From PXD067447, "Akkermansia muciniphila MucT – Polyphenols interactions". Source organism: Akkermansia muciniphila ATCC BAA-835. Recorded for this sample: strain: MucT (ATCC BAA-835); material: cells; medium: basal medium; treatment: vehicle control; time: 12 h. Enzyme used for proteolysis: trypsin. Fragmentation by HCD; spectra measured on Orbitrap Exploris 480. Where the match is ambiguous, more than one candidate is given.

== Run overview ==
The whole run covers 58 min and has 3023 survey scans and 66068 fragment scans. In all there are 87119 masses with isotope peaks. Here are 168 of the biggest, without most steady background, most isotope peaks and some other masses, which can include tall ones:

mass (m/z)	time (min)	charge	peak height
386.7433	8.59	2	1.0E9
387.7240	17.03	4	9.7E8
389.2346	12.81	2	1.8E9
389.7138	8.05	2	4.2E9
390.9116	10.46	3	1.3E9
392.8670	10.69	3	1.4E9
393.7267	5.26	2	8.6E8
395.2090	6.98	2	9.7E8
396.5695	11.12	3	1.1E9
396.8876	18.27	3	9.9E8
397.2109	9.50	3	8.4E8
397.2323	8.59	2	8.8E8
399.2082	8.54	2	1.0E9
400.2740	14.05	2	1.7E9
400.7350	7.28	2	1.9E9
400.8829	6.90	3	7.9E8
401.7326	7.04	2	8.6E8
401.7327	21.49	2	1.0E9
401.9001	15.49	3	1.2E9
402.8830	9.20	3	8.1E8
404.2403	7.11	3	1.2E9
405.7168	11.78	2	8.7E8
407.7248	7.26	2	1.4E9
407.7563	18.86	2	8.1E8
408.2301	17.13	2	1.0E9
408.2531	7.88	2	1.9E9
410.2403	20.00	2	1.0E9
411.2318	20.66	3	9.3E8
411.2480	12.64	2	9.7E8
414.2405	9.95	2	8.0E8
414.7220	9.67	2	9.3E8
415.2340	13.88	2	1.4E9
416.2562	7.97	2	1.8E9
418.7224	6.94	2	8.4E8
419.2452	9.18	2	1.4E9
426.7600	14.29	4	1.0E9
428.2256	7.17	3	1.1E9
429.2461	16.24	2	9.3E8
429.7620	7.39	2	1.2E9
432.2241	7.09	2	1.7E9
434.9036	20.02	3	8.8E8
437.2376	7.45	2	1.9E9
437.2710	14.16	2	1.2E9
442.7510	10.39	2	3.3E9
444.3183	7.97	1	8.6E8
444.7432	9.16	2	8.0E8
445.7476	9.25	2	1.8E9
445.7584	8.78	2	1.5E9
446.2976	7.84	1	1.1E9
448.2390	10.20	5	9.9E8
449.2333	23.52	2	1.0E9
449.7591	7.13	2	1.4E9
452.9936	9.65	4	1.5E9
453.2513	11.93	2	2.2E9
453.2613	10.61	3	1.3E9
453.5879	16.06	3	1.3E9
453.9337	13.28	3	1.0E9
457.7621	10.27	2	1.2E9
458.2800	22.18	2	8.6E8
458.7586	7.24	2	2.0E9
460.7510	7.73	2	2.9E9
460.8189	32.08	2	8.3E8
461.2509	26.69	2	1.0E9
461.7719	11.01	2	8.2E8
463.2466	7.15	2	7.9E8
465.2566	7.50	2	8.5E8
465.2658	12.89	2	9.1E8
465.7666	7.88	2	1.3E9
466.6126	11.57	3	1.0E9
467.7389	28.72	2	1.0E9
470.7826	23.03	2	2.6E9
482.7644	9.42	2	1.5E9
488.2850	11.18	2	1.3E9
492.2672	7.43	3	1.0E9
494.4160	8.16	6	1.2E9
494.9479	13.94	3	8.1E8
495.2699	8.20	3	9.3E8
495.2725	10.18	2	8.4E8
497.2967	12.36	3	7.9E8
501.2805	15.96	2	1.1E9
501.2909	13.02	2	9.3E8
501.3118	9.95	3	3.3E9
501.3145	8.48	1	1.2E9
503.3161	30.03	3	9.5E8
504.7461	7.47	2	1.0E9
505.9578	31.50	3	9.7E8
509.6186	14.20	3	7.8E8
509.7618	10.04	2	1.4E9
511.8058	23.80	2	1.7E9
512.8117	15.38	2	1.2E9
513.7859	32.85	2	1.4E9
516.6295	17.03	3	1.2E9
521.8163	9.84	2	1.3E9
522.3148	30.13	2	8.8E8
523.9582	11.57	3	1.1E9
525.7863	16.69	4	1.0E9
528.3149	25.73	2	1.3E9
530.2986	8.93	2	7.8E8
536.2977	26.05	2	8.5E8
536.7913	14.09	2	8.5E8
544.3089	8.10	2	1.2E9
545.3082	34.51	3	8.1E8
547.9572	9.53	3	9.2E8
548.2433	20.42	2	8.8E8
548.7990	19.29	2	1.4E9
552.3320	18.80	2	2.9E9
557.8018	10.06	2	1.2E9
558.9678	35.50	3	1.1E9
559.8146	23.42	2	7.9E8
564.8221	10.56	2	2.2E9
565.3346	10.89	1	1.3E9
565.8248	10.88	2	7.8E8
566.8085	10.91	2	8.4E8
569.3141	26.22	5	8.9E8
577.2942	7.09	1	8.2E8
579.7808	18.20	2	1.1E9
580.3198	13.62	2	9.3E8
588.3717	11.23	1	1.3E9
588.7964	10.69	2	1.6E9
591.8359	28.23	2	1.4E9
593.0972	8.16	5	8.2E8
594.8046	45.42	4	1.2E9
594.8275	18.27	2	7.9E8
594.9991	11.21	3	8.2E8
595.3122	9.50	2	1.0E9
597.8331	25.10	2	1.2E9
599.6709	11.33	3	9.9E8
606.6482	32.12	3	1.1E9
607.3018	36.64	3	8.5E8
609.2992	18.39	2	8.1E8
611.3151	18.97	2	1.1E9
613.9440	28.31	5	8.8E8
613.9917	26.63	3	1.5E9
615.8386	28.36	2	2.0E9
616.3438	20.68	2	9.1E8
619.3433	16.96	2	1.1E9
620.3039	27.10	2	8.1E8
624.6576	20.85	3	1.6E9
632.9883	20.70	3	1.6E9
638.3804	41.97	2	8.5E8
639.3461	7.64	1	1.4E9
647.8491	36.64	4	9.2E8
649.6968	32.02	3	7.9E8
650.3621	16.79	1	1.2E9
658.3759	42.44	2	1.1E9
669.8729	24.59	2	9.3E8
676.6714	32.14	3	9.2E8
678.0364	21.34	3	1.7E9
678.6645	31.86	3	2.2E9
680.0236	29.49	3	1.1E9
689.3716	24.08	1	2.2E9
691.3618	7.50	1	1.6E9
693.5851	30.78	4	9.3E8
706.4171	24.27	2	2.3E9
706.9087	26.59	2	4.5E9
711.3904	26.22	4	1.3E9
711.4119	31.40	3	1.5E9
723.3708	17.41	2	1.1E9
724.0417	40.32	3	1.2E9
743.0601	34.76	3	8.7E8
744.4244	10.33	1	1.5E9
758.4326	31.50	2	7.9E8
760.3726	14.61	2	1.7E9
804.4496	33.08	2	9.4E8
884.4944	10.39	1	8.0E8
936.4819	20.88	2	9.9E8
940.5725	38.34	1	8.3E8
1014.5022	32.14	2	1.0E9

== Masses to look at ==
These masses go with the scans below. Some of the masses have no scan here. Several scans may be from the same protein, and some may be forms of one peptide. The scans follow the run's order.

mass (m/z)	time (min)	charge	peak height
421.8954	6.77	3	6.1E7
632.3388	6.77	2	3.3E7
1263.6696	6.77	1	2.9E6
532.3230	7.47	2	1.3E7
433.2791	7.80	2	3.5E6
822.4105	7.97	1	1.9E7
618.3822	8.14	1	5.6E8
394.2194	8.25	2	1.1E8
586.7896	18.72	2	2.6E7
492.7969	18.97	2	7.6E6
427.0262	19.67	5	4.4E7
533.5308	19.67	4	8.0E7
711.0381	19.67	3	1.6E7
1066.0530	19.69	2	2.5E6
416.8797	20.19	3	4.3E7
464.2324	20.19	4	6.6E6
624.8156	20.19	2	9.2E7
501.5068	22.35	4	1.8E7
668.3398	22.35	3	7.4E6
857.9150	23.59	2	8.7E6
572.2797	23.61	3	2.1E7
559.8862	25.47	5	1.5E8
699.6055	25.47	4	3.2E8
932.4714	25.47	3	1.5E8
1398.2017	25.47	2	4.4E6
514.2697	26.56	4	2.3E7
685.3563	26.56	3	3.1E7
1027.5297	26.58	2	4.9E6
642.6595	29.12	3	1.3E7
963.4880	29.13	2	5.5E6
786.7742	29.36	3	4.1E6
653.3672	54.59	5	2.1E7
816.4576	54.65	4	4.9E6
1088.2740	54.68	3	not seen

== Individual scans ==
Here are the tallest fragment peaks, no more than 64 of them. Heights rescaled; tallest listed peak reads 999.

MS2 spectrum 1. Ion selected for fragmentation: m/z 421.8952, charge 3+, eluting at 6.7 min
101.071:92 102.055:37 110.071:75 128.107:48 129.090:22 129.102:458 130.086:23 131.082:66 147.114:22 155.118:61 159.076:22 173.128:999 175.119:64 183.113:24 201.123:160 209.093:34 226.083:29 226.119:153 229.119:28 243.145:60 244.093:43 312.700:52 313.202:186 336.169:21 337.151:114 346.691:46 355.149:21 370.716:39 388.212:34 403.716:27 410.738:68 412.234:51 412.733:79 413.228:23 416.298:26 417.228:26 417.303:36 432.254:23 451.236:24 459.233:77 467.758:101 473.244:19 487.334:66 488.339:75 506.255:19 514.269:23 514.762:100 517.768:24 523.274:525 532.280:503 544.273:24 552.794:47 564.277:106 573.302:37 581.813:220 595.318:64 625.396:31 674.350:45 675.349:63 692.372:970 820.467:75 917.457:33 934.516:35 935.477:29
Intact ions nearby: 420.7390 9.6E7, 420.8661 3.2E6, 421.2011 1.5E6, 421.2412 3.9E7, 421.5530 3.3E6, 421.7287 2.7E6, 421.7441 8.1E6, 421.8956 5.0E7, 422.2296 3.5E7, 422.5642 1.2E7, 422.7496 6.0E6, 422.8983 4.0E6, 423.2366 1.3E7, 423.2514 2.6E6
Proposed peptides:
- TVENKPYREK (very high, 99%)
From: beta-N-acetylhexosaminidase (Amuc_1032, B2UQX3)
Fragment matches: 102.055 immonium E, 129.102 y1-H2O, 130.086 y1-NH3, 147.114 y1, 173.128 a2, 183.113 b2-H2O, 201.123 b2, 226.083 EN-H2O internal, 229.119 VE internal, 243.145 NK internal, 244.093 EN internal, 346.691 y5^2, 388.212 y9^3, 410.738 y6^2, 417.228 PYR internal, 432.254 y3, 467.758 y7^2, 523.274 y8-H2O^2, 532.280 y8^2, 573.302 y9-NH3^2, 581.813 y9^2, 595.318 y4, 675.349 y5-NH3, 692.372 y5, 820.467 y6, 934.516 y7

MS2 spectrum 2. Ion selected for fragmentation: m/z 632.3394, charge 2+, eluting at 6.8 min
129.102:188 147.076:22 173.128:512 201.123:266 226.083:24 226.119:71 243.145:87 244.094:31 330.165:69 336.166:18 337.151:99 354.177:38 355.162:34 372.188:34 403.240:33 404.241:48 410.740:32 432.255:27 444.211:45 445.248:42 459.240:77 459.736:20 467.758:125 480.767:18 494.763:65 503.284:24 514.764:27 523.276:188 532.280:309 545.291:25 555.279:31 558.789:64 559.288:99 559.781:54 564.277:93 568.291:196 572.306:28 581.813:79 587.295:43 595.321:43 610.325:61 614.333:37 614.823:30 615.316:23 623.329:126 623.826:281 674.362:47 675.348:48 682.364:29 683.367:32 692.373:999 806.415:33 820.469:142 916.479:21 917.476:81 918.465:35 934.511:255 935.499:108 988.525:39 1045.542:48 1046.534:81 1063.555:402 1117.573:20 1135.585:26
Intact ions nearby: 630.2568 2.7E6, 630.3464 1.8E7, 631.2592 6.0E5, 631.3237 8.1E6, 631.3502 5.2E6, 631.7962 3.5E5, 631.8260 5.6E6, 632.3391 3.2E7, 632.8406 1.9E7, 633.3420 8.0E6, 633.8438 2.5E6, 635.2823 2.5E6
Same neutral mass as scan 1, in a different charge state and at about the same time. Shared peaks include that scan's y4, y5, y6, y6^2, y7, y7^2, y8^2 and y9^2.
Proposed peptides:
- TVENKPYREK (very high, 99%)
From: beta-N-acetylhexosaminidase (Amuc_1032, B2UQX3)
Fragment matches: 129.102 y1-H2O, 173.128 a2, 201.123 b2, 226.083 EN-H2O internal, 243.145 NK internal, 244.094 EN internal, 330.165 b3, 354.177 ENK-H2O internal, 372.188 ENK internal, 410.740 y6^2, 432.255 y3, 444.211 b4, 459.240 y7-NH3^2, 467.758 y7^2, 494.763 b8^2, 523.276 y8-H2O^2, 532.280 y8^2, 555.279 b5-NH3, 559.288 b9^2, 572.306 b5, 581.813 y9^2, 595.321 y4, 623.329 p-H2O^2, 623.826 p-NH3^2, 674.362 y5-H2O, 675.348 y5-NH3, 692.373 y5, 820.469 y6, 917.476 y7-NH3, 934.511 y7, 988.525 b8, 1045.542 y8-H2O, 1046.534 y8-NH3, 1063.555 y8, 1117.573 b9

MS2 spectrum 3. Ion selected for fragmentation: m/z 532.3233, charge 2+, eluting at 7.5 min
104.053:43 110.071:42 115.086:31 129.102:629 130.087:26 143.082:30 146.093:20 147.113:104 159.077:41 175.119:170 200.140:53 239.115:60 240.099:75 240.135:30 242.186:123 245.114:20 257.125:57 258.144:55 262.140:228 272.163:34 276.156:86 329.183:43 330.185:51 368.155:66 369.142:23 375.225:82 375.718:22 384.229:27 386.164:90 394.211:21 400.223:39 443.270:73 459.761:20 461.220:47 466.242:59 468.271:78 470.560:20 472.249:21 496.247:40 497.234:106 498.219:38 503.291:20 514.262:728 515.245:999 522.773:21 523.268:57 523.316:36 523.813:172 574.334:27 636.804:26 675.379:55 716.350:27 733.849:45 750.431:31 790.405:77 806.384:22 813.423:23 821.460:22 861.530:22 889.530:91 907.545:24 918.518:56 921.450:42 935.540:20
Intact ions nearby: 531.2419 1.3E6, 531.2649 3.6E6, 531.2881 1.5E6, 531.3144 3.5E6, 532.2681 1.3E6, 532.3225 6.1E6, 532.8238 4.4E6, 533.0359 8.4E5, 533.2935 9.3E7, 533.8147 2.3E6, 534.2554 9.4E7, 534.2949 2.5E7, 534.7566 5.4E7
Proposed peptides:
- KPAPRPLER (high, 90%)
From: Thioredoxin domain (Amuc_1967, B2UNR4)
Fragment matches: 175.119 y1, 375.225 y6-H2O^2, 375.718 y6-NH3^2, 384.229 y6^2, 400.223 y3-NH3, 459.761 y8-NH3^2, 468.271 y8^2, 523.316 p-H2O^2, 523.813 p-NH3^2, 750.431 y6-NH3, 821.460 y7-NH3, 861.530 a8, 889.530 b8, 918.518 y8-NH3, 935.540 y8

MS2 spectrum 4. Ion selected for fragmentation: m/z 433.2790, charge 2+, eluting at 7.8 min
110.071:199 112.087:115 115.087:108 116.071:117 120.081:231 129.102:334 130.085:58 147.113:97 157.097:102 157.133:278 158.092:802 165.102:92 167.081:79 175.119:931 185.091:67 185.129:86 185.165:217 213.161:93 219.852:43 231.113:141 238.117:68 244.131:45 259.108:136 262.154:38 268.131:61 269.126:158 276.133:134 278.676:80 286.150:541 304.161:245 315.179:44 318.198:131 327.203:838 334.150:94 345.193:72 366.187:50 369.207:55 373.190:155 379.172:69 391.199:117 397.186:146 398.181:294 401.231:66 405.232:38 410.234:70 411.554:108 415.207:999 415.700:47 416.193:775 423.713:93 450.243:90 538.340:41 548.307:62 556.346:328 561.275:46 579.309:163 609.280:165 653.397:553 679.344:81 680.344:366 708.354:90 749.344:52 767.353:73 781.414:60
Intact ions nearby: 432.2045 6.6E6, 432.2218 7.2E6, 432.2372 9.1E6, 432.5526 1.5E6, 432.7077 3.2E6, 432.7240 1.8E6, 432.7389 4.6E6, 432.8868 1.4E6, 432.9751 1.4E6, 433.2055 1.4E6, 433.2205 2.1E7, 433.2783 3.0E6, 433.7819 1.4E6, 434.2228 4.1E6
Proposed peptides:
- VLPPSKPK (moderate, 80%)
From: Thioredoxin domain (Amuc_1967, B2UNR4), if the peptide is right
Fragment matches: 129.102 y1-H2O, 130.085 y1-NH3, 147.113 y1, 185.165 a2, 213.161 b2, 278.676 y5^2, 318.198 y6-H2O^2, 327.203 y6^2, 538.340 y5-H2O, 556.346 y5, 653.397 y6

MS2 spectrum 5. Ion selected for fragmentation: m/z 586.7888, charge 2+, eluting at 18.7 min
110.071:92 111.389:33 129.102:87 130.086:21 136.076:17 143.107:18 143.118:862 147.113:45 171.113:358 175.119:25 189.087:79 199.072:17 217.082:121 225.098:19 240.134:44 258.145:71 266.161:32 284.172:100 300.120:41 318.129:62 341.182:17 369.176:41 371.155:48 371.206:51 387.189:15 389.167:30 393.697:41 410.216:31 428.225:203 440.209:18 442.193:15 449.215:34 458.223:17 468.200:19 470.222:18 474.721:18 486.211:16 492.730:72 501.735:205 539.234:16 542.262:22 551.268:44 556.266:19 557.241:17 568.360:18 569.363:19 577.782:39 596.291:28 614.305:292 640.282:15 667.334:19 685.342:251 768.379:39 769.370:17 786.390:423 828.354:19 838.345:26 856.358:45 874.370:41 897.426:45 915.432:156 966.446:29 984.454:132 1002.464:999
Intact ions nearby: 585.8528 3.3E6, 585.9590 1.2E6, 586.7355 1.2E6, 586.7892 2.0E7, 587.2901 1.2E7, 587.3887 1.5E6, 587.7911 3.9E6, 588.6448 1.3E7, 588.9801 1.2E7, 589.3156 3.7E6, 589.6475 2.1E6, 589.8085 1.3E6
Proposed peptides:
- AVSETAWGSHK (very high, 99%)
From: beta-N-acetylhexosaminidase (Amuc_1032, B2UQX3)
Fragment matches: 110.071 immonium H, 129.102 y1-H2O, 130.086 y1-NH3, 143.118 a2, 147.113 y1, 171.113 b2, 189.087 SE-CO internal, 199.072 SE-H2O internal, 217.082 SE internal, 225.098 SH internal, 240.134 b3-H2O, 258.145 b3, 266.161 y2-H2O, 284.172 y2, 300.120 SET-H2O internal, 318.129 SET internal, 369.176 b4-H2O, 371.206 y3, 387.189 b4, 389.167 SETA internal, 393.697 y7^2, 410.216 y4-H2O, 428.225 y4, 449.215 y8-H2O^2, 458.223 y8^2, 468.200 WGSH internal, 470.222 b5-H2O, 492.730 y9-H2O^2, 501.735 y9^2, 542.262 y10-H2O^2, 551.268 y10^2, 577.782 p-H2O^2, 596.291 y5-H2O, 614.305 y5, 667.334 y6-H2O, 685.342 y6, 768.379 y7-H2O, 769.370 y7-NH3, 786.390 y7, 897.426 y8-H2O, 915.432 y8, 984.454 y9-H2O, 1002.464 y9

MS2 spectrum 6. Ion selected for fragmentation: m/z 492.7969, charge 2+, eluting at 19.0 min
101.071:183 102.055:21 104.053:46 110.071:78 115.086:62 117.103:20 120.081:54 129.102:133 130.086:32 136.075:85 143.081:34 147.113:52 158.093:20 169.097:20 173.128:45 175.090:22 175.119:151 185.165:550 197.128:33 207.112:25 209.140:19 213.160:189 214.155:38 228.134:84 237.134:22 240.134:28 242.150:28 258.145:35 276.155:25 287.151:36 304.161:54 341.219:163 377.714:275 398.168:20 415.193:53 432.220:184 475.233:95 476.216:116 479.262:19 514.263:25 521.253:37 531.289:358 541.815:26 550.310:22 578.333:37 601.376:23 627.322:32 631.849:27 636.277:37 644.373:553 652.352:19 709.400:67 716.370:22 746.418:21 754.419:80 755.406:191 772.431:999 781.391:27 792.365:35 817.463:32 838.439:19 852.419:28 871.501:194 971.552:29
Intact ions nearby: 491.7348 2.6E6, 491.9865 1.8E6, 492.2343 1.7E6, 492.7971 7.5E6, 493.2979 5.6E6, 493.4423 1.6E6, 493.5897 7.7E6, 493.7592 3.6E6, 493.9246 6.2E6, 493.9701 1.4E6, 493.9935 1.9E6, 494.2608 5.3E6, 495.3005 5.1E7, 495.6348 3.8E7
Proposed peptides:
- IVQLVQER (very high, 99%)
From: Putative pre-16S rRNA nuclease (Amuc_1191, B2URD1)
Fragment matches: 101.071 immonium Q, 102.055 immonium E, 158.093 y1-NH3, 175.119 y1, 185.165 a2, 213.160 b2, 214.155 QL-CO internal, 228.134 VQ internal, 242.150 QL internal, 304.161 y2, 341.219 b3, 377.714 y6-H2O^2, 415.193 y3-NH3, 432.220 y3, 514.263 y4-NH3, 531.289 y4, 644.373 y5, 754.419 y6-H2O, 755.406 y6-NH3, 772.431 y6, 871.501 y7

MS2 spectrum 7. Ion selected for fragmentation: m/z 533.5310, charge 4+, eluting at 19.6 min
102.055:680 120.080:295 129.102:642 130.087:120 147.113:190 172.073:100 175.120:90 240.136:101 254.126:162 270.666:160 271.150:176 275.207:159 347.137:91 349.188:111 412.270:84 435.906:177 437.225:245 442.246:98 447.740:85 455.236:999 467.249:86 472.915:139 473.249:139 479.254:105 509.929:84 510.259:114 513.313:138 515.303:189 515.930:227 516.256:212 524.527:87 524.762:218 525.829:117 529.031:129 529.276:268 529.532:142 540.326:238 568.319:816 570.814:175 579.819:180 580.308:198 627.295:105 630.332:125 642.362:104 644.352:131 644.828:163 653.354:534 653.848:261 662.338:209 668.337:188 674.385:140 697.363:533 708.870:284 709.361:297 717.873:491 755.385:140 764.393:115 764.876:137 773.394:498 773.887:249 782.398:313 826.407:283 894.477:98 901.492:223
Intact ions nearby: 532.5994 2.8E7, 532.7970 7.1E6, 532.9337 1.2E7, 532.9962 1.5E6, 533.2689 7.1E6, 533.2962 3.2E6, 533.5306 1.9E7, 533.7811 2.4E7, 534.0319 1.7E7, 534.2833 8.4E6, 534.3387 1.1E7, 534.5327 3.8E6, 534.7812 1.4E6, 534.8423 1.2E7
Proposed peptides:
- NRPSLEEFEKKMETHKK (very high, 99%)
From: beta-N-acetylhexosaminidase (Amuc_1032, B2UQX3)
Fragment matches: 102.055 immonium E, 120.080 immonium F, 129.102 y1-H2O, 130.087 y1-NH3, 147.113 y1, 254.126 b2-NH3, 271.150 b2, 275.207 y2, 349.188 b6^2, 412.270 y3, 435.906 y10^3, 437.225 b4-H2O, 442.246 y7-H2O^2, 455.236 b4, 513.313 y4, 515.303 y8^2, 529.031 p-H2O^4, 529.276 p-NH3^4, 540.326 a5, 568.319 b5, 570.814 y9-H2O^2, 579.819 y9^2, 642.362 y5, 644.352 y10-H2O^2, 653.354 y10^2, 662.338 b16^3, 697.363 b6, 708.870 y11-H2O^2, 709.361 y11-NH3^2, 717.873 y11^2, 755.385 y6-H2O, 773.394 y6, 773.887 y12-NH3^2, 782.398 y12^2, 826.407 b7, 901.492 y7

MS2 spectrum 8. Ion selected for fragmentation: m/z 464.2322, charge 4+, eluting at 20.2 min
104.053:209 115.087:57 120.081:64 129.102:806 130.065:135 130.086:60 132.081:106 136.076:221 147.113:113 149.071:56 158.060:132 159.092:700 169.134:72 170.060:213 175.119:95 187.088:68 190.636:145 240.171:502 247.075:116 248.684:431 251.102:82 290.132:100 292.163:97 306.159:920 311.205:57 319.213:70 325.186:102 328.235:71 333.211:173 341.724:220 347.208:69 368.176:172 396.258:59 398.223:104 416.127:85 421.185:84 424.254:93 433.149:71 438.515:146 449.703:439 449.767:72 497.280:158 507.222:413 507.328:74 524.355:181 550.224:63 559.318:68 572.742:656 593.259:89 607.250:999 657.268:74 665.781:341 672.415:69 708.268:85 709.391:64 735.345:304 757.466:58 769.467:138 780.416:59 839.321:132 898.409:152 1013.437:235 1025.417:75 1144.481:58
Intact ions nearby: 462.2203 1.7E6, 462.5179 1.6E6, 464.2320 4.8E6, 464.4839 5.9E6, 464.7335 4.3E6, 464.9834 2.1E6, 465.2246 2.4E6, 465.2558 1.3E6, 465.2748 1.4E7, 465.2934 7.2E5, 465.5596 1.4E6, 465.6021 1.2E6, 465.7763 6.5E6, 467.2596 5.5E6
Proposed peptides:
- KKAPVWMDYKGEDMR (very high, 99%)
From: Thioredoxin domain (Amuc_1967, B2UNR4)
Fragment matches: 104.053 immonium M, 129.102 b2^2, 136.076 immonium Y, 159.092 immonium W, 175.119 y1, 240.171 b2-NH3, 247.075 MD internal, 292.163 YK internal, 306.159 y2, 311.205 b3-NH3, 328.235 b3, 347.208 b6-NH3^2, 368.176 y6^2, 396.258 KAPV internal, 421.185 y3, 449.703 y7^2, 507.222 y8^2, 507.328 b5-NH3, 524.355 b5, 550.224 y4, 572.742 y9^2, 607.250 y5, 657.268 y10-NH3^2, 665.781 y10^2, 735.345 y6, 898.409 y7, 1013.437 y8, 1144.481 y9

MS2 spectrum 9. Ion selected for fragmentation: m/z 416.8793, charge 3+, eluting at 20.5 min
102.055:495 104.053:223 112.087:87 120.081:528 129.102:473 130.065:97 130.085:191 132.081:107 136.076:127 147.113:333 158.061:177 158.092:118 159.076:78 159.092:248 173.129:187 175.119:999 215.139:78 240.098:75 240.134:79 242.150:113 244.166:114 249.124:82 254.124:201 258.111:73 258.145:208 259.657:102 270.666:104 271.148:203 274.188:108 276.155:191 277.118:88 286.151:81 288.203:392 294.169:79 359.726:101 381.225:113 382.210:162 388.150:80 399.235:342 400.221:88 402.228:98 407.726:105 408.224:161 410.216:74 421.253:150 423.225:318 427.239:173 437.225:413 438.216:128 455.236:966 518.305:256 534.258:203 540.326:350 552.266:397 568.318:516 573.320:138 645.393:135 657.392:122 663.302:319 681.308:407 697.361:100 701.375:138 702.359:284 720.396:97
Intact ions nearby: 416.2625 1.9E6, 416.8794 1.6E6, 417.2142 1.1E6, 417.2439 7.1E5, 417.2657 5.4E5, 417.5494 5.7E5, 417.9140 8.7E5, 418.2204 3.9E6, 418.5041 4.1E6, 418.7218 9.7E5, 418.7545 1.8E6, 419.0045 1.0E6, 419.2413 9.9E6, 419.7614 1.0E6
Relative to scan 7, this peptide measures about 882.48 Da lighter. Shared peaks include scan 7's b2, b4, b5, b6 and y1.
Proposed peptides:
- NRPSLEEFEK (very high, 99%)
From: beta-N-acetylhexosaminidase (Amuc_1032, B2UQX3)
Fragment matches: 102.055 immonium E, 112.087 immonium R-NH3, 120.081 immonium F, 129.102 y1-H2O, 130.085 y1-NH3, 147.113 y1, 249.124 EF-CO internal, 254.124 b2-NH3, 258.145 y2-H2O, 271.148 b2, 276.155 y2, 277.118 EF internal, 423.225 y3, 427.239 a4, 437.225 b4-H2O, 455.236 b4, 534.258 y4-H2O, 540.326 a5, 552.266 y4, 568.318 b5, 663.302 y5-H2O, 681.308 y5, 697.361 b6

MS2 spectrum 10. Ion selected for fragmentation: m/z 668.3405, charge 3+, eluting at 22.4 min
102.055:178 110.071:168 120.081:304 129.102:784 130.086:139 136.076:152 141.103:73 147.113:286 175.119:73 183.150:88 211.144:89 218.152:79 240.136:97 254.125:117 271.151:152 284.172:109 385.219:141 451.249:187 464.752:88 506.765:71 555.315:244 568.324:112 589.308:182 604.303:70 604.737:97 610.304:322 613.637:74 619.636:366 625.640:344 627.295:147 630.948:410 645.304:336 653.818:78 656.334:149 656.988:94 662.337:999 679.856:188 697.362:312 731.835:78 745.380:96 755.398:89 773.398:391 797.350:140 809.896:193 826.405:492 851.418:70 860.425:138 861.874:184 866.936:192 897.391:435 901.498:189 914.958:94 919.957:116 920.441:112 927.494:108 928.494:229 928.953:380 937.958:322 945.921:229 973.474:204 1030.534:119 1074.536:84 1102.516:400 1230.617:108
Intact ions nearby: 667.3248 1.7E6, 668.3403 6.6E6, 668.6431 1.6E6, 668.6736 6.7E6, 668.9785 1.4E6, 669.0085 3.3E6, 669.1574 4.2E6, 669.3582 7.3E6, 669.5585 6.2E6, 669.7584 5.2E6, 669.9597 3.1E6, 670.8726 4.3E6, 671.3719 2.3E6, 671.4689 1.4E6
Compared with scan 7, this peptide measures about 128.10 Da lighter. Recurring here: scan 7's b2, b5, b6, b7 and y1. Shifted by that mass, divided by the ion's charge: scan 7's y3 to 284.172 (y2 here), y4 to 385.219 (y3 here), y6 to 645.304 (y5 here), y7 to 773.398 (y6 here), y8^2 to 451.249 (y7^2 here).
Proposed peptides:
- NRPSLEEFEKKMETHK (very high, 99%)
From: beta-N-acetylhexosaminidase (Amuc_1032, B2UQX3)
Fragment matches: 102.055 immonium E, 110.071 immonium H, 120.081 immonium F, 129.102 y1-H2O, 130.086 y1-NH3, 147.113 y1, 254.125 b2-NH3, 271.151 b2, 284.172 y2, 385.219 y3, 451.249 y7^2, 506.765 y8-H2O^2, 568.324 b5, 589.308 y9^2, 627.295 y5-H2O, 645.304 y5, 662.337 p-H2O^3, 679.856 b11^2, 697.362 b6, 745.380 b12^2, 773.398 y6, 809.896 b13^2, 826.405 b7, 851.418 b14-H2O^2, 860.425 b14^2, 866.936 y14^2, 901.498 y7, 920.441 b15-NH3^2, 928.953 b15^2, 973.474 b8, 1030.534 y8, 1102.516 b9, 1230.617 b10

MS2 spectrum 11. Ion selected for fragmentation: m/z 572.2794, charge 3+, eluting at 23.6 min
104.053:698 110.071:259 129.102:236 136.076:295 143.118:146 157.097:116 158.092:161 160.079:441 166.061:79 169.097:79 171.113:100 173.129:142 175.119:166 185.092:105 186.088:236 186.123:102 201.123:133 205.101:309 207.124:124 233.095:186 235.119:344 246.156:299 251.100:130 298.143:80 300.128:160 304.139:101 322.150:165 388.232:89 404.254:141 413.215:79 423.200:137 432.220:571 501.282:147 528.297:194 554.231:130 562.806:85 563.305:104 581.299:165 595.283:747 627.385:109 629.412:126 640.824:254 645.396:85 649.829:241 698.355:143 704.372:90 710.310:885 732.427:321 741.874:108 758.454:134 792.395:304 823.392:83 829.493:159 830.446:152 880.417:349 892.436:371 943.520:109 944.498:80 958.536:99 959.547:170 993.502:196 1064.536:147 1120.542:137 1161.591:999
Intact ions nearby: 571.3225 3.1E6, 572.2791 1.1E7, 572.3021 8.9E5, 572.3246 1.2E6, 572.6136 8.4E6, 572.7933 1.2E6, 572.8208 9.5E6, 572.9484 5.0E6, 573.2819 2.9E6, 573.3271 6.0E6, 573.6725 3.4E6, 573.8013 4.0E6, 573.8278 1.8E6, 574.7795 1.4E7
Proposed peptides:
- MTSPHPALGIDYGEAR (very high, 99%)
From: Putative pre-16S rRNA nuclease (Amuc_1191, B2URD1)
Fragment matches: 104.053 immonium M, 110.071 immonium H, 136.076 immonium Y, 143.118 LG-CO internal, 157.097 SP-CO internal, 158.092 y1-NH3, 169.097 PA internal, 171.113 LG internal, 175.119 y1, 185.092 SP internal, 205.101 a2, 207.124 PH-CO internal, 233.095 b2, 235.119 PH internal, 246.156 y2, 298.143 y5^2, 304.139 SPH-H2O internal, 322.150 SPH internal, 423.200 TSPH internal, 432.220 y4, 581.299 y11^2, 595.283 y5, 640.824 y12-H2O^2, 649.829 y12^2, 698.355 y13^2, 710.310 y6, 741.874 y14^2, 792.395 y15^2, 823.392 y7, 880.417 y8, 892.436 b9, 993.502 y9, 1064.536 y10, 1120.542 b11, 1161.591 y11

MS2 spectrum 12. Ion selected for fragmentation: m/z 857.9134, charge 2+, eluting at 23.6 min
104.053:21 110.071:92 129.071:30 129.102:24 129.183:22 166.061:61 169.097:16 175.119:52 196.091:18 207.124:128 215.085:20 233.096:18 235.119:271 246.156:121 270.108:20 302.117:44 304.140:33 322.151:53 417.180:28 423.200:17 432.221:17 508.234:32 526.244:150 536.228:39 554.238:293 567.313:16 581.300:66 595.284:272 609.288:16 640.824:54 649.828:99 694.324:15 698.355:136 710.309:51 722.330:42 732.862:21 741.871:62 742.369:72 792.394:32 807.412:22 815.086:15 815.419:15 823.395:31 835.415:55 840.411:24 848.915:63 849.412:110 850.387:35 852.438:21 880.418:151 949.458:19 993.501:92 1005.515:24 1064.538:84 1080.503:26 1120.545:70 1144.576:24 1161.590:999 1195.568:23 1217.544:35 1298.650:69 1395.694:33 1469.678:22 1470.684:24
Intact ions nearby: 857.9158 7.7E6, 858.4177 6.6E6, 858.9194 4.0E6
The same neutral mass as scan 11, at another charge and at about the same time. Shared peaks include scan 11's y9, y10, y11, y11^2, y12^2, y13^2, y14^2 and y15^2.
Proposed peptides:
- MTSPHPALGIDYGEAR (very high, 99%)
From: Putative pre-16S rRNA nuclease (Amuc_1191, B2URD1)
Fragment matches: 104.053 immonium M, 110.071 immonium H, 169.097 PA internal, 175.119 y1, 207.124 PH-CO internal, 215.085 b2-H2O, 233.096 b2, 235.119 PH internal, 246.156 y2, 302.117 b3-H2O, 304.140 SPH-H2O internal, 322.151 SPH internal, 417.180 b4, 423.200 TSPH internal, 432.221 y4, 526.244 a5, 536.228 b5-H2O, 554.238 b5, 567.313 PALGID internal, 581.300 y11^2, 595.284 y5, 640.824 y12-H2O^2, 649.828 y12^2, 698.355 y13^2, 710.309 y6, 722.330 b7, 732.862 y14-H2O^2, 741.871 y14^2, 742.369 y14^2 iso1, 792.394 y15^2, 823.395 y7, 835.415 b8, 848.915 p-H2O^2, 849.412 p-H2O^2 iso1, 880.418 y8, 993.501 y9, 1005.515 b10, 1064.538 y10, 1120.545 b11, 1161.590 y11, 1298.650 y12, 1395.694 y13, 1469.678 b14, 1470.684 b14 iso1

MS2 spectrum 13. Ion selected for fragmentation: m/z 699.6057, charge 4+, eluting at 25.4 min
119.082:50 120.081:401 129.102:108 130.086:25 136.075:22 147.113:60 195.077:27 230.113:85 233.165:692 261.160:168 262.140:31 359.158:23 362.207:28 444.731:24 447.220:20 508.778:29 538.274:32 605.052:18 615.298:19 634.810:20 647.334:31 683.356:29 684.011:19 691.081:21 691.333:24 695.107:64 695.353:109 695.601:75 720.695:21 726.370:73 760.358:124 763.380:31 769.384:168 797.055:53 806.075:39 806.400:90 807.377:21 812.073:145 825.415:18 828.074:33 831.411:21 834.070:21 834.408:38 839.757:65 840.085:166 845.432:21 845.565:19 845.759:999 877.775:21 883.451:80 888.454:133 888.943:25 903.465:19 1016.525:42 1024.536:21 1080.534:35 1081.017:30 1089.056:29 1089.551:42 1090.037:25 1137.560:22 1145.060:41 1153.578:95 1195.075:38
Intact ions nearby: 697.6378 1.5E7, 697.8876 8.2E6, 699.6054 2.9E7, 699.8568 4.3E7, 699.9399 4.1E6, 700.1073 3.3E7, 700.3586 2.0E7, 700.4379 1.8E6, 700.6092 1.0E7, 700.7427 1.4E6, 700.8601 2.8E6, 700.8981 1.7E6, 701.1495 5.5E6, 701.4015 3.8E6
Proposed peptides:
- FITQEEIERINENYKKGQQNADK (very high, 99%)
From: beta-N-acetylhexosaminidase (Amuc_1032, B2UQX3)
Fragment matches: 120.081 immonium F, 129.102 y1-H2O, 130.086 y1-NH3, 136.075 immonium Y, 147.113 y1, 230.113 TQ internal, 233.165 a2, 261.160 b2, 262.140 y2, 359.158 TQE internal, 362.207 b3, 444.731 y8^2, 447.220 y4, 508.778 y9^2, 647.334 y11^2, 683.356 y17^3, 695.107 p-H2O^4, 695.353 p-NH3^4, 695.601 p-NH3^4 iso1, 726.370 y18^3, 760.358 y7, 769.384 y19^3, 812.073 y20^3, 825.415 y14^2, 845.432 b21^3, 845.759 y21^3, 883.451 y22^3, 888.454 y8, 903.465 y15^2, 1024.536 y17^2, 1080.534 y18-NH3^2, 1089.056 y18^2, 1089.551 y18^2 iso1, 1145.060 y19-NH3^2, 1153.578 y19^2

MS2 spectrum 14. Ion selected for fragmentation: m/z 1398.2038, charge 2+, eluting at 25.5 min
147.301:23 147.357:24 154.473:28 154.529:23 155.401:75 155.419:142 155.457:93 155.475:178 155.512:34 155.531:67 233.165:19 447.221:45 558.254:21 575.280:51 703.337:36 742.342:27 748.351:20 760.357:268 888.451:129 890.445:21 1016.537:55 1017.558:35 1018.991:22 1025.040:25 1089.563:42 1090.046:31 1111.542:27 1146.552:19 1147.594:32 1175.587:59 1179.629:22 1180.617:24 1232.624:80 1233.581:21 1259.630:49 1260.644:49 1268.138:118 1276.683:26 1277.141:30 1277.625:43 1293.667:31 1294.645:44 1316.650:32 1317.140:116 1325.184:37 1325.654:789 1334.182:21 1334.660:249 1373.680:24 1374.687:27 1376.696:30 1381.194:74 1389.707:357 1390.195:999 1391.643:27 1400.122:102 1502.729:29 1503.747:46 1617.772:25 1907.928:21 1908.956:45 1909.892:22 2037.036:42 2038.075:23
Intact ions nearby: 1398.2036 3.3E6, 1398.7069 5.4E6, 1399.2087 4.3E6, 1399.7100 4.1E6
Same neutral mass as scan 13, at another charge and at about the same time. Recurring here: that scan's y4, y7 and y8.
Proposed peptides:
- FITQEEIERINENYKKGQQNADK (very high, 99%)
From: beta-N-acetylhexosaminidase (Amuc_1032, B2UQX3)
Fragment matches: 233.165 a2, 447.221 y4, 558.254 y5-NH3, 575.280 y5, 703.337 y6, 742.342 y7-H2O, 748.351 b6, 760.357 y7, 888.451 y8, 890.445 b14^2, 1016.537 y9, 1179.629 y10, 1259.630 y21-NH3^2, 1268.138 y21^2, 1293.667 y11, 1316.650 b22-NH3^2, 1373.680 b11, 1374.687 b11 iso1, 1389.707 p-NH3^2, 1502.729 b12, 1907.928 b15

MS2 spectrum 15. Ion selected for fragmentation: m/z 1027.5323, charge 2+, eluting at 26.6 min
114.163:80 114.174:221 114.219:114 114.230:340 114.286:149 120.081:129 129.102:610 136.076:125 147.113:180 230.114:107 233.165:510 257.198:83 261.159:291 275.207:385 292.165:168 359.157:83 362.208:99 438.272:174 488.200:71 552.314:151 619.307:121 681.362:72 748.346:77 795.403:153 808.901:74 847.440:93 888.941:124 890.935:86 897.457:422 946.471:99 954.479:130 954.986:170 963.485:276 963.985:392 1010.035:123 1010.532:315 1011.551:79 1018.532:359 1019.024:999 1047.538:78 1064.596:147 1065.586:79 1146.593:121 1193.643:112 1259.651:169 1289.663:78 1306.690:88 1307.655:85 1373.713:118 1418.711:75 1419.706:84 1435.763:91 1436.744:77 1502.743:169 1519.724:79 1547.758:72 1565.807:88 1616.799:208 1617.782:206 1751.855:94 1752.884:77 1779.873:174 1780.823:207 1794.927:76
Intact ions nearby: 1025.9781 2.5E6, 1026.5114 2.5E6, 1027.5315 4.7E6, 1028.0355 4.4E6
Against scan 14, this peptide measures about 741.34 Da lighter. Shared peaks include scan 14's b6 and b12. Moved by the same mass, divided by the ion's charge: scan 14's y8 to 147.113 (y1 here), y11 to 552.314 (y4 here), y21^2 to 897.457 (y14^2 here).
Proposed peptides:
- FITQEEIERINENYKK (very high, 99%)
From: beta-N-acetylhexosaminidase (Amuc_1032, B2UQX3)
Fragment matches: 120.081 immonium F, 129.102 y1-H2O, 136.076 immonium Y, 147.113 y1, 230.114 TQ internal, 233.165 a2, 257.198 y2-H2O, 261.159 b2, 275.207 y2, 292.165 YK internal, 359.157 TQE internal, 362.208 b3, 438.272 y3, 488.200 TQEE internal, 552.314 y4, 619.307 b5, 681.362 y5, 748.346 b6, 795.403 y6, 808.901 b13^2, 888.941 y14-NH3^2, 897.457 y14^2, 954.479 b15^2, 954.986 b15^2 iso1, 1018.532 p-H2O^2, 1019.024 p-NH3^2, 1047.538 y8-NH3, 1064.596 y8, 1146.593 b9, 1193.643 y9, 1259.651 b10, 1289.663 y10-NH3, 1306.690 y10, 1373.713 b11, 1418.711 y11-NH3, 1419.706 y11-NH3 iso1, 1435.763 y11, 1502.743 b12, 1547.758 y12-NH3, 1616.799 b13, 1751.855 a14, 1779.873 b14

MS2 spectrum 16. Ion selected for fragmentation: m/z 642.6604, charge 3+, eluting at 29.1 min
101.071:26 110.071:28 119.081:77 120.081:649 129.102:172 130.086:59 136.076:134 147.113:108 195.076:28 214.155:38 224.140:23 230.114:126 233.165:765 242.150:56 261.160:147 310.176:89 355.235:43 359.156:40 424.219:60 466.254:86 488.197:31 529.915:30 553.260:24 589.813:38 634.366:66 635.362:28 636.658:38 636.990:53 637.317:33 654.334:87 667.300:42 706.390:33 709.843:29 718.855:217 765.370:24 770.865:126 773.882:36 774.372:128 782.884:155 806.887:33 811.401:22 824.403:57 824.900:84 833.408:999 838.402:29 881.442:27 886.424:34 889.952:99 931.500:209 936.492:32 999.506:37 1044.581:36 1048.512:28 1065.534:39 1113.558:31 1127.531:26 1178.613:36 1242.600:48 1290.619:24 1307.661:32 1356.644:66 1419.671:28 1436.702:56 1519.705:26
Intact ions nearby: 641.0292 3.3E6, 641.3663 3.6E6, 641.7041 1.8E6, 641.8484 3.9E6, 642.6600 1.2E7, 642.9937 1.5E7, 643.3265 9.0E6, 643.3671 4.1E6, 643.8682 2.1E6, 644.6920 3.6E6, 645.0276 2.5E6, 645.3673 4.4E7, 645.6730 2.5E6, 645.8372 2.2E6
Against scan 15, the neutral mass is about 128.09 Da lighter. The peaks in common include that scan's b2 and y1. Shifted by that mass: scan 15's y3 to 310.176 (y2 here), y4 to 424.219 (y3 here), y5 to 553.260 (y4 here), y6 to 667.300 (y5 here), y8 to 936.492 (y7 here).
Proposed peptides:
- FITQEEIERINENYK (very high, 99%)
From: beta-N-acetylhexosaminidase (Amuc_1032, B2UQX3)
Fragment matches: 101.071 immonium Q, 120.081 immonium F, 129.102 y1-H2O, 130.086 y1-NH3, 136.076 immonium Y, 147.113 y1, 230.114 TQ internal, 233.165 a2, 261.160 b2, 310.176 y2, 359.156 TQE internal, 424.219 y3, 488.197 TQEE internal, 553.260 y4, 589.813 y9^2, 636.658 p-H2O^3, 636.990 p-H2O^3 iso1, 654.334 y10^2, 667.300 y5, 709.843 y11-H2O^2, 718.855 y11^2, 773.882 y12-H2O^2, 774.372 y12-NH3^2, 782.884 y12^2, 824.403 y13-H2O^2, 824.900 y13-NH3^2, 833.408 y13^2, 889.952 y14^2, 936.492 y7, 1048.512 y8-NH3, 1065.534 y8, 1178.613 y9, 1307.661 y10, 1419.671 y11-NH3, 1436.702 y11

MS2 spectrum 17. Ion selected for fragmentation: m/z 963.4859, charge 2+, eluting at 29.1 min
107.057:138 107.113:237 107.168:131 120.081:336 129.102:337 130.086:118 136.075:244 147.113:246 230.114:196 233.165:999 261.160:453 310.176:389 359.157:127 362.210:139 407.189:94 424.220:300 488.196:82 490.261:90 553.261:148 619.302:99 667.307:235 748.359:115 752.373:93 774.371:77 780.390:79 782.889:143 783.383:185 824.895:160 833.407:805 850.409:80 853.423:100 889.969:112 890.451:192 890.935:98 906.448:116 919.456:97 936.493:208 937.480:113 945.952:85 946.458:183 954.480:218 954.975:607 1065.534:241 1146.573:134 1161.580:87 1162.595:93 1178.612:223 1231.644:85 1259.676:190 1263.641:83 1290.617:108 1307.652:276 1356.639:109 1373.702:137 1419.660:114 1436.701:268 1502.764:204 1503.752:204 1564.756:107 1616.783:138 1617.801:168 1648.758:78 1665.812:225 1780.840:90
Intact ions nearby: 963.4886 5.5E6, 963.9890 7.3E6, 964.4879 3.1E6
The same neutral mass as scan 16, at another charge and at about the same time. Recurring here: scan 16's y5, y7, y8, y9, y10, y11, y12^2 and y13^2.
Proposed peptides:
- FITQEEIERINENYK (very high, 99%)
From: beta-N-acetylhexosaminidase (Amuc_1032, B2UQX3)
Fragment matches: 120.081 immonium F, 129.102 y1-H2O, 130.086 y1-NH3, 136.075 immonium Y, 147.113 y1, 230.114 TQ internal, 233.165 a2, 261.160 b2, 310.176 y2, 359.157 TQE internal, 362.210 b3, 407.189 y3-NH3, 424.220 y3, 488.196 TQEE internal, 490.261 b4, 553.261 y4, 619.302 b5, 667.307 y5, 748.359 b6, 774.371 y12-NH3^2, 780.390 y6, 782.889 y12^2, 824.895 y13-NH3^2, 833.407 y13^2, 919.456 y7-NH3, 936.493 y7, 954.480 p-H2O^2, 954.975 p-NH3^2, 1065.534 y8, 1146.573 b9, 1161.580 y9-NH3, 1178.612 y9, 1259.676 b10, 1290.617 y10-NH3, 1307.652 y10, 1373.702 b11, 1419.660 y11-NH3, 1436.701 y11, 1502.764 b12, 1564.756 y12, 1616.783 b13, 1648.758 y13-NH3, 1665.812 y13

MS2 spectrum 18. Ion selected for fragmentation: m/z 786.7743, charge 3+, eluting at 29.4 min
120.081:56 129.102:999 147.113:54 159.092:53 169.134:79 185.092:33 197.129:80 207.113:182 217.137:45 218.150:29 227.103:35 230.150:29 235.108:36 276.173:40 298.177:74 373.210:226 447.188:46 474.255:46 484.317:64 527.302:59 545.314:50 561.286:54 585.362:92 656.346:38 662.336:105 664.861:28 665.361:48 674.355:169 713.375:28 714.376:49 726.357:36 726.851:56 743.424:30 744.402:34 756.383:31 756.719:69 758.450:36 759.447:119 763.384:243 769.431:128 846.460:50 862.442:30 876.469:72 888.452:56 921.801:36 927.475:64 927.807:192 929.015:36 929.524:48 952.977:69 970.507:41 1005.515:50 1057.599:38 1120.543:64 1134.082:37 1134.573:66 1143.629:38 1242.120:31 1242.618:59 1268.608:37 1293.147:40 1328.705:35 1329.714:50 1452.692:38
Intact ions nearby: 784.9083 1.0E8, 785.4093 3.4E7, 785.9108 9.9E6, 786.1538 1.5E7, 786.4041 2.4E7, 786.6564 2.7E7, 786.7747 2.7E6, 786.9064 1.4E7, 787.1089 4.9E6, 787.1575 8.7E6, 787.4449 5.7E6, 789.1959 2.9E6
Proposed peptides:
- MLEKNLIRANEDIVTVSTIAK (high, 90%)
From: Antitoxin SocA-like Panacea domain-containing protein (Amuc_0327, B2UMW1)
Fragment matches: 129.102 y1-H2O, 147.113 y1, 217.137 a2, 218.150 y2, 714.376 b12^2, 929.015 y17^2, 929.524 y17^2 iso1, 1057.599 y19^2
Further peaks fit a co-eluting peptide: SFKPVTPSNRYKVWPSFDEITTSTPEK (4+), giving 235.108 b2, 373.210 y3, 474.255 y4, 561.286 y5, 662.336 y6, 763.384 y7, 876.469 y8, 1005.515 y9, 1120.543 y10

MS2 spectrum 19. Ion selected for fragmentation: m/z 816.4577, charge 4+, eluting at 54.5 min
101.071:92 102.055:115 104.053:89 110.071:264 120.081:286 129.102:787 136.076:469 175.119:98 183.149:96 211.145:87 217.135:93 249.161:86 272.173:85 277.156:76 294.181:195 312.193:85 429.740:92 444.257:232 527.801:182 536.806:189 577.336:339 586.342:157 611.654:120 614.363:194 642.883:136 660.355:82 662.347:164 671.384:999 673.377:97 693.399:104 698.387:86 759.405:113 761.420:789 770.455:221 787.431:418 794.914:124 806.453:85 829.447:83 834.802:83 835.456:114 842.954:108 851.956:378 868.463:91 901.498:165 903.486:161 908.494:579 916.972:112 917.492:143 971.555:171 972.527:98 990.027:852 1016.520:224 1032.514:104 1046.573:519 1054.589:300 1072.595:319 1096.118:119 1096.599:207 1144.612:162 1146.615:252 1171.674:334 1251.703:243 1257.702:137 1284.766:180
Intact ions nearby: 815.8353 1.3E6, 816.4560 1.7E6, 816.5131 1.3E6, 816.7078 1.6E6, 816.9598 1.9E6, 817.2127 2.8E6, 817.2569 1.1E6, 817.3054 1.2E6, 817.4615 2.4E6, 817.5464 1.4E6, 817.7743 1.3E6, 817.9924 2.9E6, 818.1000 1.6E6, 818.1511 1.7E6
Proposed peptides:
- KYGLEAVPLTVLYLEGMKLKDMVGGITAPR (very high, 99%)
From: Thioredoxin domain (Amuc_1967, B2UNR4)
Fragment matches: 102.055 immonium E, 104.053 immonium M, 136.076 immonium Y, 175.119 y1, 183.149 PL-CO internal, 211.145 PL internal, 249.161 LY-CO internal, 272.173 y2, 277.156 LY internal, 294.181 PLT-H2O internal, 312.193 PLT internal, 429.740 b8^2, 444.257 y4, 527.801 b10-H2O^2, 536.806 b10^2, 577.336 b11-H2O^2, 586.342 b11^2, 614.363 y6, 642.883 b12^2, 660.355 y18^3, 662.347 b6, 671.384 y7, 693.399 y13^2, 761.420 b7, 770.455 y8, 787.431 y15^2, 834.802 y23^3, 842.954 y16-H2O^2, 851.956 y16^2, 901.498 y9, 908.494 y17^2, 971.555 b9, 990.027 y18^2, 1016.520 y10, 1046.573 y19^2, 1054.589 b10-H2O, 1072.595 b10, 1096.118 y20^2, 1144.612 y11, 1146.615 y21^2, 1171.674 b11, 1251.703 y23^2, 1257.702 y12, 1284.766 b12

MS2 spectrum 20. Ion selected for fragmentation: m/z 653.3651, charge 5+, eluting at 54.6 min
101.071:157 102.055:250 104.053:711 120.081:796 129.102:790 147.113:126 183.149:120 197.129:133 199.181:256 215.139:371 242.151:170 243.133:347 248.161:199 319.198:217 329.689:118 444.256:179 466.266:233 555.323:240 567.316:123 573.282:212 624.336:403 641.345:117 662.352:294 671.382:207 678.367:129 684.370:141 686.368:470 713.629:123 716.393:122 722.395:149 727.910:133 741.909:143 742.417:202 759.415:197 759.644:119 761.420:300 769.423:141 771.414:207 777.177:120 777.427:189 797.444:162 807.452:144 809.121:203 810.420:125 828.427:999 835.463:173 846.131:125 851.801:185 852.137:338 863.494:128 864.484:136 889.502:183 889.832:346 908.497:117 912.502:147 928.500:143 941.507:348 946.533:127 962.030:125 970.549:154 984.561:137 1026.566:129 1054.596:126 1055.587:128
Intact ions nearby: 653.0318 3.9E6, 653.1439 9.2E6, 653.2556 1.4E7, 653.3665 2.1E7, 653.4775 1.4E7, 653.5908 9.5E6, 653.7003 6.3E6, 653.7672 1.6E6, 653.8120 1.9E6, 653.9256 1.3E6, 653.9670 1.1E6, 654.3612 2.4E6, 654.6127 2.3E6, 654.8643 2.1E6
Same neutral mass as scan 19, at another charge and at about the same time. Recurring here: scan 19's b6, b7, y4, y7 and y17^2.
Proposed peptides:
- KYGLEAVPLTVLYLEGMKLKDMVGGITAPR (low, 60%)
From: Thioredoxin domain (Amuc_1967, B2UNR4), if the peptide is right
Fragment matches: 102.055 immonium E, 104.053 immonium M, 444.256 y4, 662.352 b6, 671.382 y7, 761.420 b7, 908.497 y17^2, 1054.596 b10-H2O, 1055.587 b10-NH3

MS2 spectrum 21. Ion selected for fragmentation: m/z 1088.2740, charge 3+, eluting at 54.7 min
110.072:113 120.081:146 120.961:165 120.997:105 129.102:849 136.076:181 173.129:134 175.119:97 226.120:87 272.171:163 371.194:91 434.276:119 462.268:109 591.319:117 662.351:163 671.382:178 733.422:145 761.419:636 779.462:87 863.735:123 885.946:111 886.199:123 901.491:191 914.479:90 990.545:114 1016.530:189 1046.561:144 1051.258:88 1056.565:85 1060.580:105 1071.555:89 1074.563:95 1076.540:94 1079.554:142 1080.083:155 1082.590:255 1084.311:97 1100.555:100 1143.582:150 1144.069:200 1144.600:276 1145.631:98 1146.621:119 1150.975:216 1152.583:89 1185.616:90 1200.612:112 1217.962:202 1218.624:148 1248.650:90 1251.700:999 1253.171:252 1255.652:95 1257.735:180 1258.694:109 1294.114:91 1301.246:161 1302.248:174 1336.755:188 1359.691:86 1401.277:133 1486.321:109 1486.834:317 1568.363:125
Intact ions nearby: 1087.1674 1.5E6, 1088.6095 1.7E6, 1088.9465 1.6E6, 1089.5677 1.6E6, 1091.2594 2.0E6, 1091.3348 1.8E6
Same neutral mass as scan 19, at another charge and at about the same time. Shared peaks include that scan's y2, y7, y9, y10, y11, y19^2, y21^2 and y23^2.
Proposed peptides:
- KYGLEAVPLTVLYLEGMKLKDMVGGITAPR (high, 90%)
From: Thioredoxin domain (Amuc_1967, B2UNR4)
Fragment matches: 136.076 immonium Y, 175.119 y1, 272.171 y2, 371.194 GLEA internal, 434.276 a4, 462.268 b4, 591.319 b5, 662.351 b6, 671.382 y7, 733.422 a7, 761.419 b7, 901.491 y9, 1016.530 y10, 1046.561 y19^2, 1082.590 p-NH3^3, 1144.600 y11, 1146.621 y21^2, 1251.700 y23^2, 1301.246 y24^2, 1336.755 y25^2, 1401.277 y26^2, 1486.321 y28^2, 1486.834 y28^2 iso1

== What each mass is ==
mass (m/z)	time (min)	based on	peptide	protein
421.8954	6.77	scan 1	TVENKPYREK	beta-N-acetylhexosaminidase (B2UQX3)
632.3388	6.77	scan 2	TVENKPYREK	beta-N-acetylhexosaminidase (B2UQX3)
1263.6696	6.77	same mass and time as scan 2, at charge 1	TVENKPYREK	beta-N-acetylhexosaminidase (B2UQX3)
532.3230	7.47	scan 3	KPAPRPLER	Thioredoxin domain (B2UNR4)
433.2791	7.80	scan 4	VLPPSKPK (uncertain)	Thioredoxin domain (B2UNR4), if the peptide is right
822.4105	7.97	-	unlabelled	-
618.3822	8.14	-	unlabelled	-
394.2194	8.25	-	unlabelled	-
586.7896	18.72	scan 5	AVSETAWGSHK	beta-N-acetylhexosaminidase (B2UQX3)
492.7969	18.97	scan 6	IVQLVQER	Putative pre-16S rRNA nuclease (B2URD1)
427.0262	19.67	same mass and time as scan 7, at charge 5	NRPSLEEFEKKMETHKK	beta-N-acetylhexosaminidase (B2UQX3)
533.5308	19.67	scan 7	NRPSLEEFEKKMETHKK	beta-N-acetylhexosaminidase (B2UQX3)
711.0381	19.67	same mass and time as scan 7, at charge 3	NRPSLEEFEKKMETHKK	beta-N-acetylhexosaminidase (B2UQX3)
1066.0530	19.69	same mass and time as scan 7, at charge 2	NRPSLEEFEKKMETHKK	beta-N-acetylhexosaminidase (B2UQX3)
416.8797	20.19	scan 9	NRPSLEEFEK	beta-N-acetylhexosaminidase (B2UQX3)
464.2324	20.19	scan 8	KKAPVWMDYKGEDMR	Thioredoxin domain (B2UNR4)
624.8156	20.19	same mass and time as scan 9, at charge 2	NRPSLEEFEK	beta-N-acetylhexosaminidase (B2UQX3)
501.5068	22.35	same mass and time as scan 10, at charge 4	NRPSLEEFEKKMETHK	beta-N-acetylhexosaminidase (B2UQX3)
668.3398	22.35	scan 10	NRPSLEEFEKKMETHK	beta-N-acetylhexosaminidase (B2UQX3)
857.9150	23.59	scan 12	MTSPHPALGIDYGEAR	Putative pre-16S rRNA nuclease (B2URD1)
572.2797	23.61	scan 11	MTSPHPALGIDYGEAR	Putative pre-16S rRNA nuclease (B2URD1)
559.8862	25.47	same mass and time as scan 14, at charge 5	FITQEEIERINENYKKGQQNADK	beta-N-acetylhexosaminidase (B2UQX3)
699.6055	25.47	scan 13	FITQEEIERINENYKKGQQNADK	beta-N-acetylhexosaminidase (B2UQX3)
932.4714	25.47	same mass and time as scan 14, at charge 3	FITQEEIERINENYKKGQQNADK	beta-N-acetylhexosaminidase (B2UQX3)
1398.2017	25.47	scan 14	FITQEEIERINENYKKGQQNADK	beta-N-acetylhexosaminidase (B2UQX3)
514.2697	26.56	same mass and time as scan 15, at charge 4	FITQEEIERINENYKK	beta-N-acetylhexosaminidase (B2UQX3)
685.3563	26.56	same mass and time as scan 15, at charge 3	FITQEEIERINENYKK	beta-N-acetylhexosaminidase (B2UQX3)
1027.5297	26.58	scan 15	FITQEEIERINENYKK	beta-N-acetylhexosaminidase (B2UQX3)
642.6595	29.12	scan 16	FITQEEIERINENYK	beta-N-acetylhexosaminidase (B2UQX3)
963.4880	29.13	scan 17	FITQEEIERINENYK	beta-N-acetylhexosaminidase (B2UQX3)
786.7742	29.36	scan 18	MLEKNLIRANEDIVTVSTIAK	Antitoxin SocA-like Panacea domain-containing protein (B2UMW1)
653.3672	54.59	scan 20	KYGLEAVPLTVLYLEGMKLKDMVGGITAPR (uncertain)	Thioredoxin domain (B2UNR4), if the peptide is right
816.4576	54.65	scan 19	KYGLEAVPLTVLYLEGMKLKDMVGGITAPR	Thioredoxin domain (B2UNR4)
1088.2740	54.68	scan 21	KYGLEAVPLTVLYLEGMKLKDMVGGITAPR	Thioredoxin domain (B2UNR4)

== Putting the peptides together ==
- Scans 1, 2, 5, 7, 9, 10, 13, 14, 15, 16 and 17: 8 peptides of beta-N-acetylhexosaminidase (Amuc_1032, B2UQX3). These scans cover residues 446-473 and 486-518 of its 518 residues.
- Scans 3, 8, 19 and 21: 3 peptides of Thioredoxin domain (Amuc_1967, B2UNR4). These scans cover residues 34-42, 58-72 and 128-157 of its 169 residues. Scans 4 and 20 may belong here too.
- Scans 6, 11 and 12: 2 peptides of Putative pre-16S rRNA nuclease (Amuc_1191, B2URD1). These scans cover residues 1-16 and 46-53 of its 141 residues.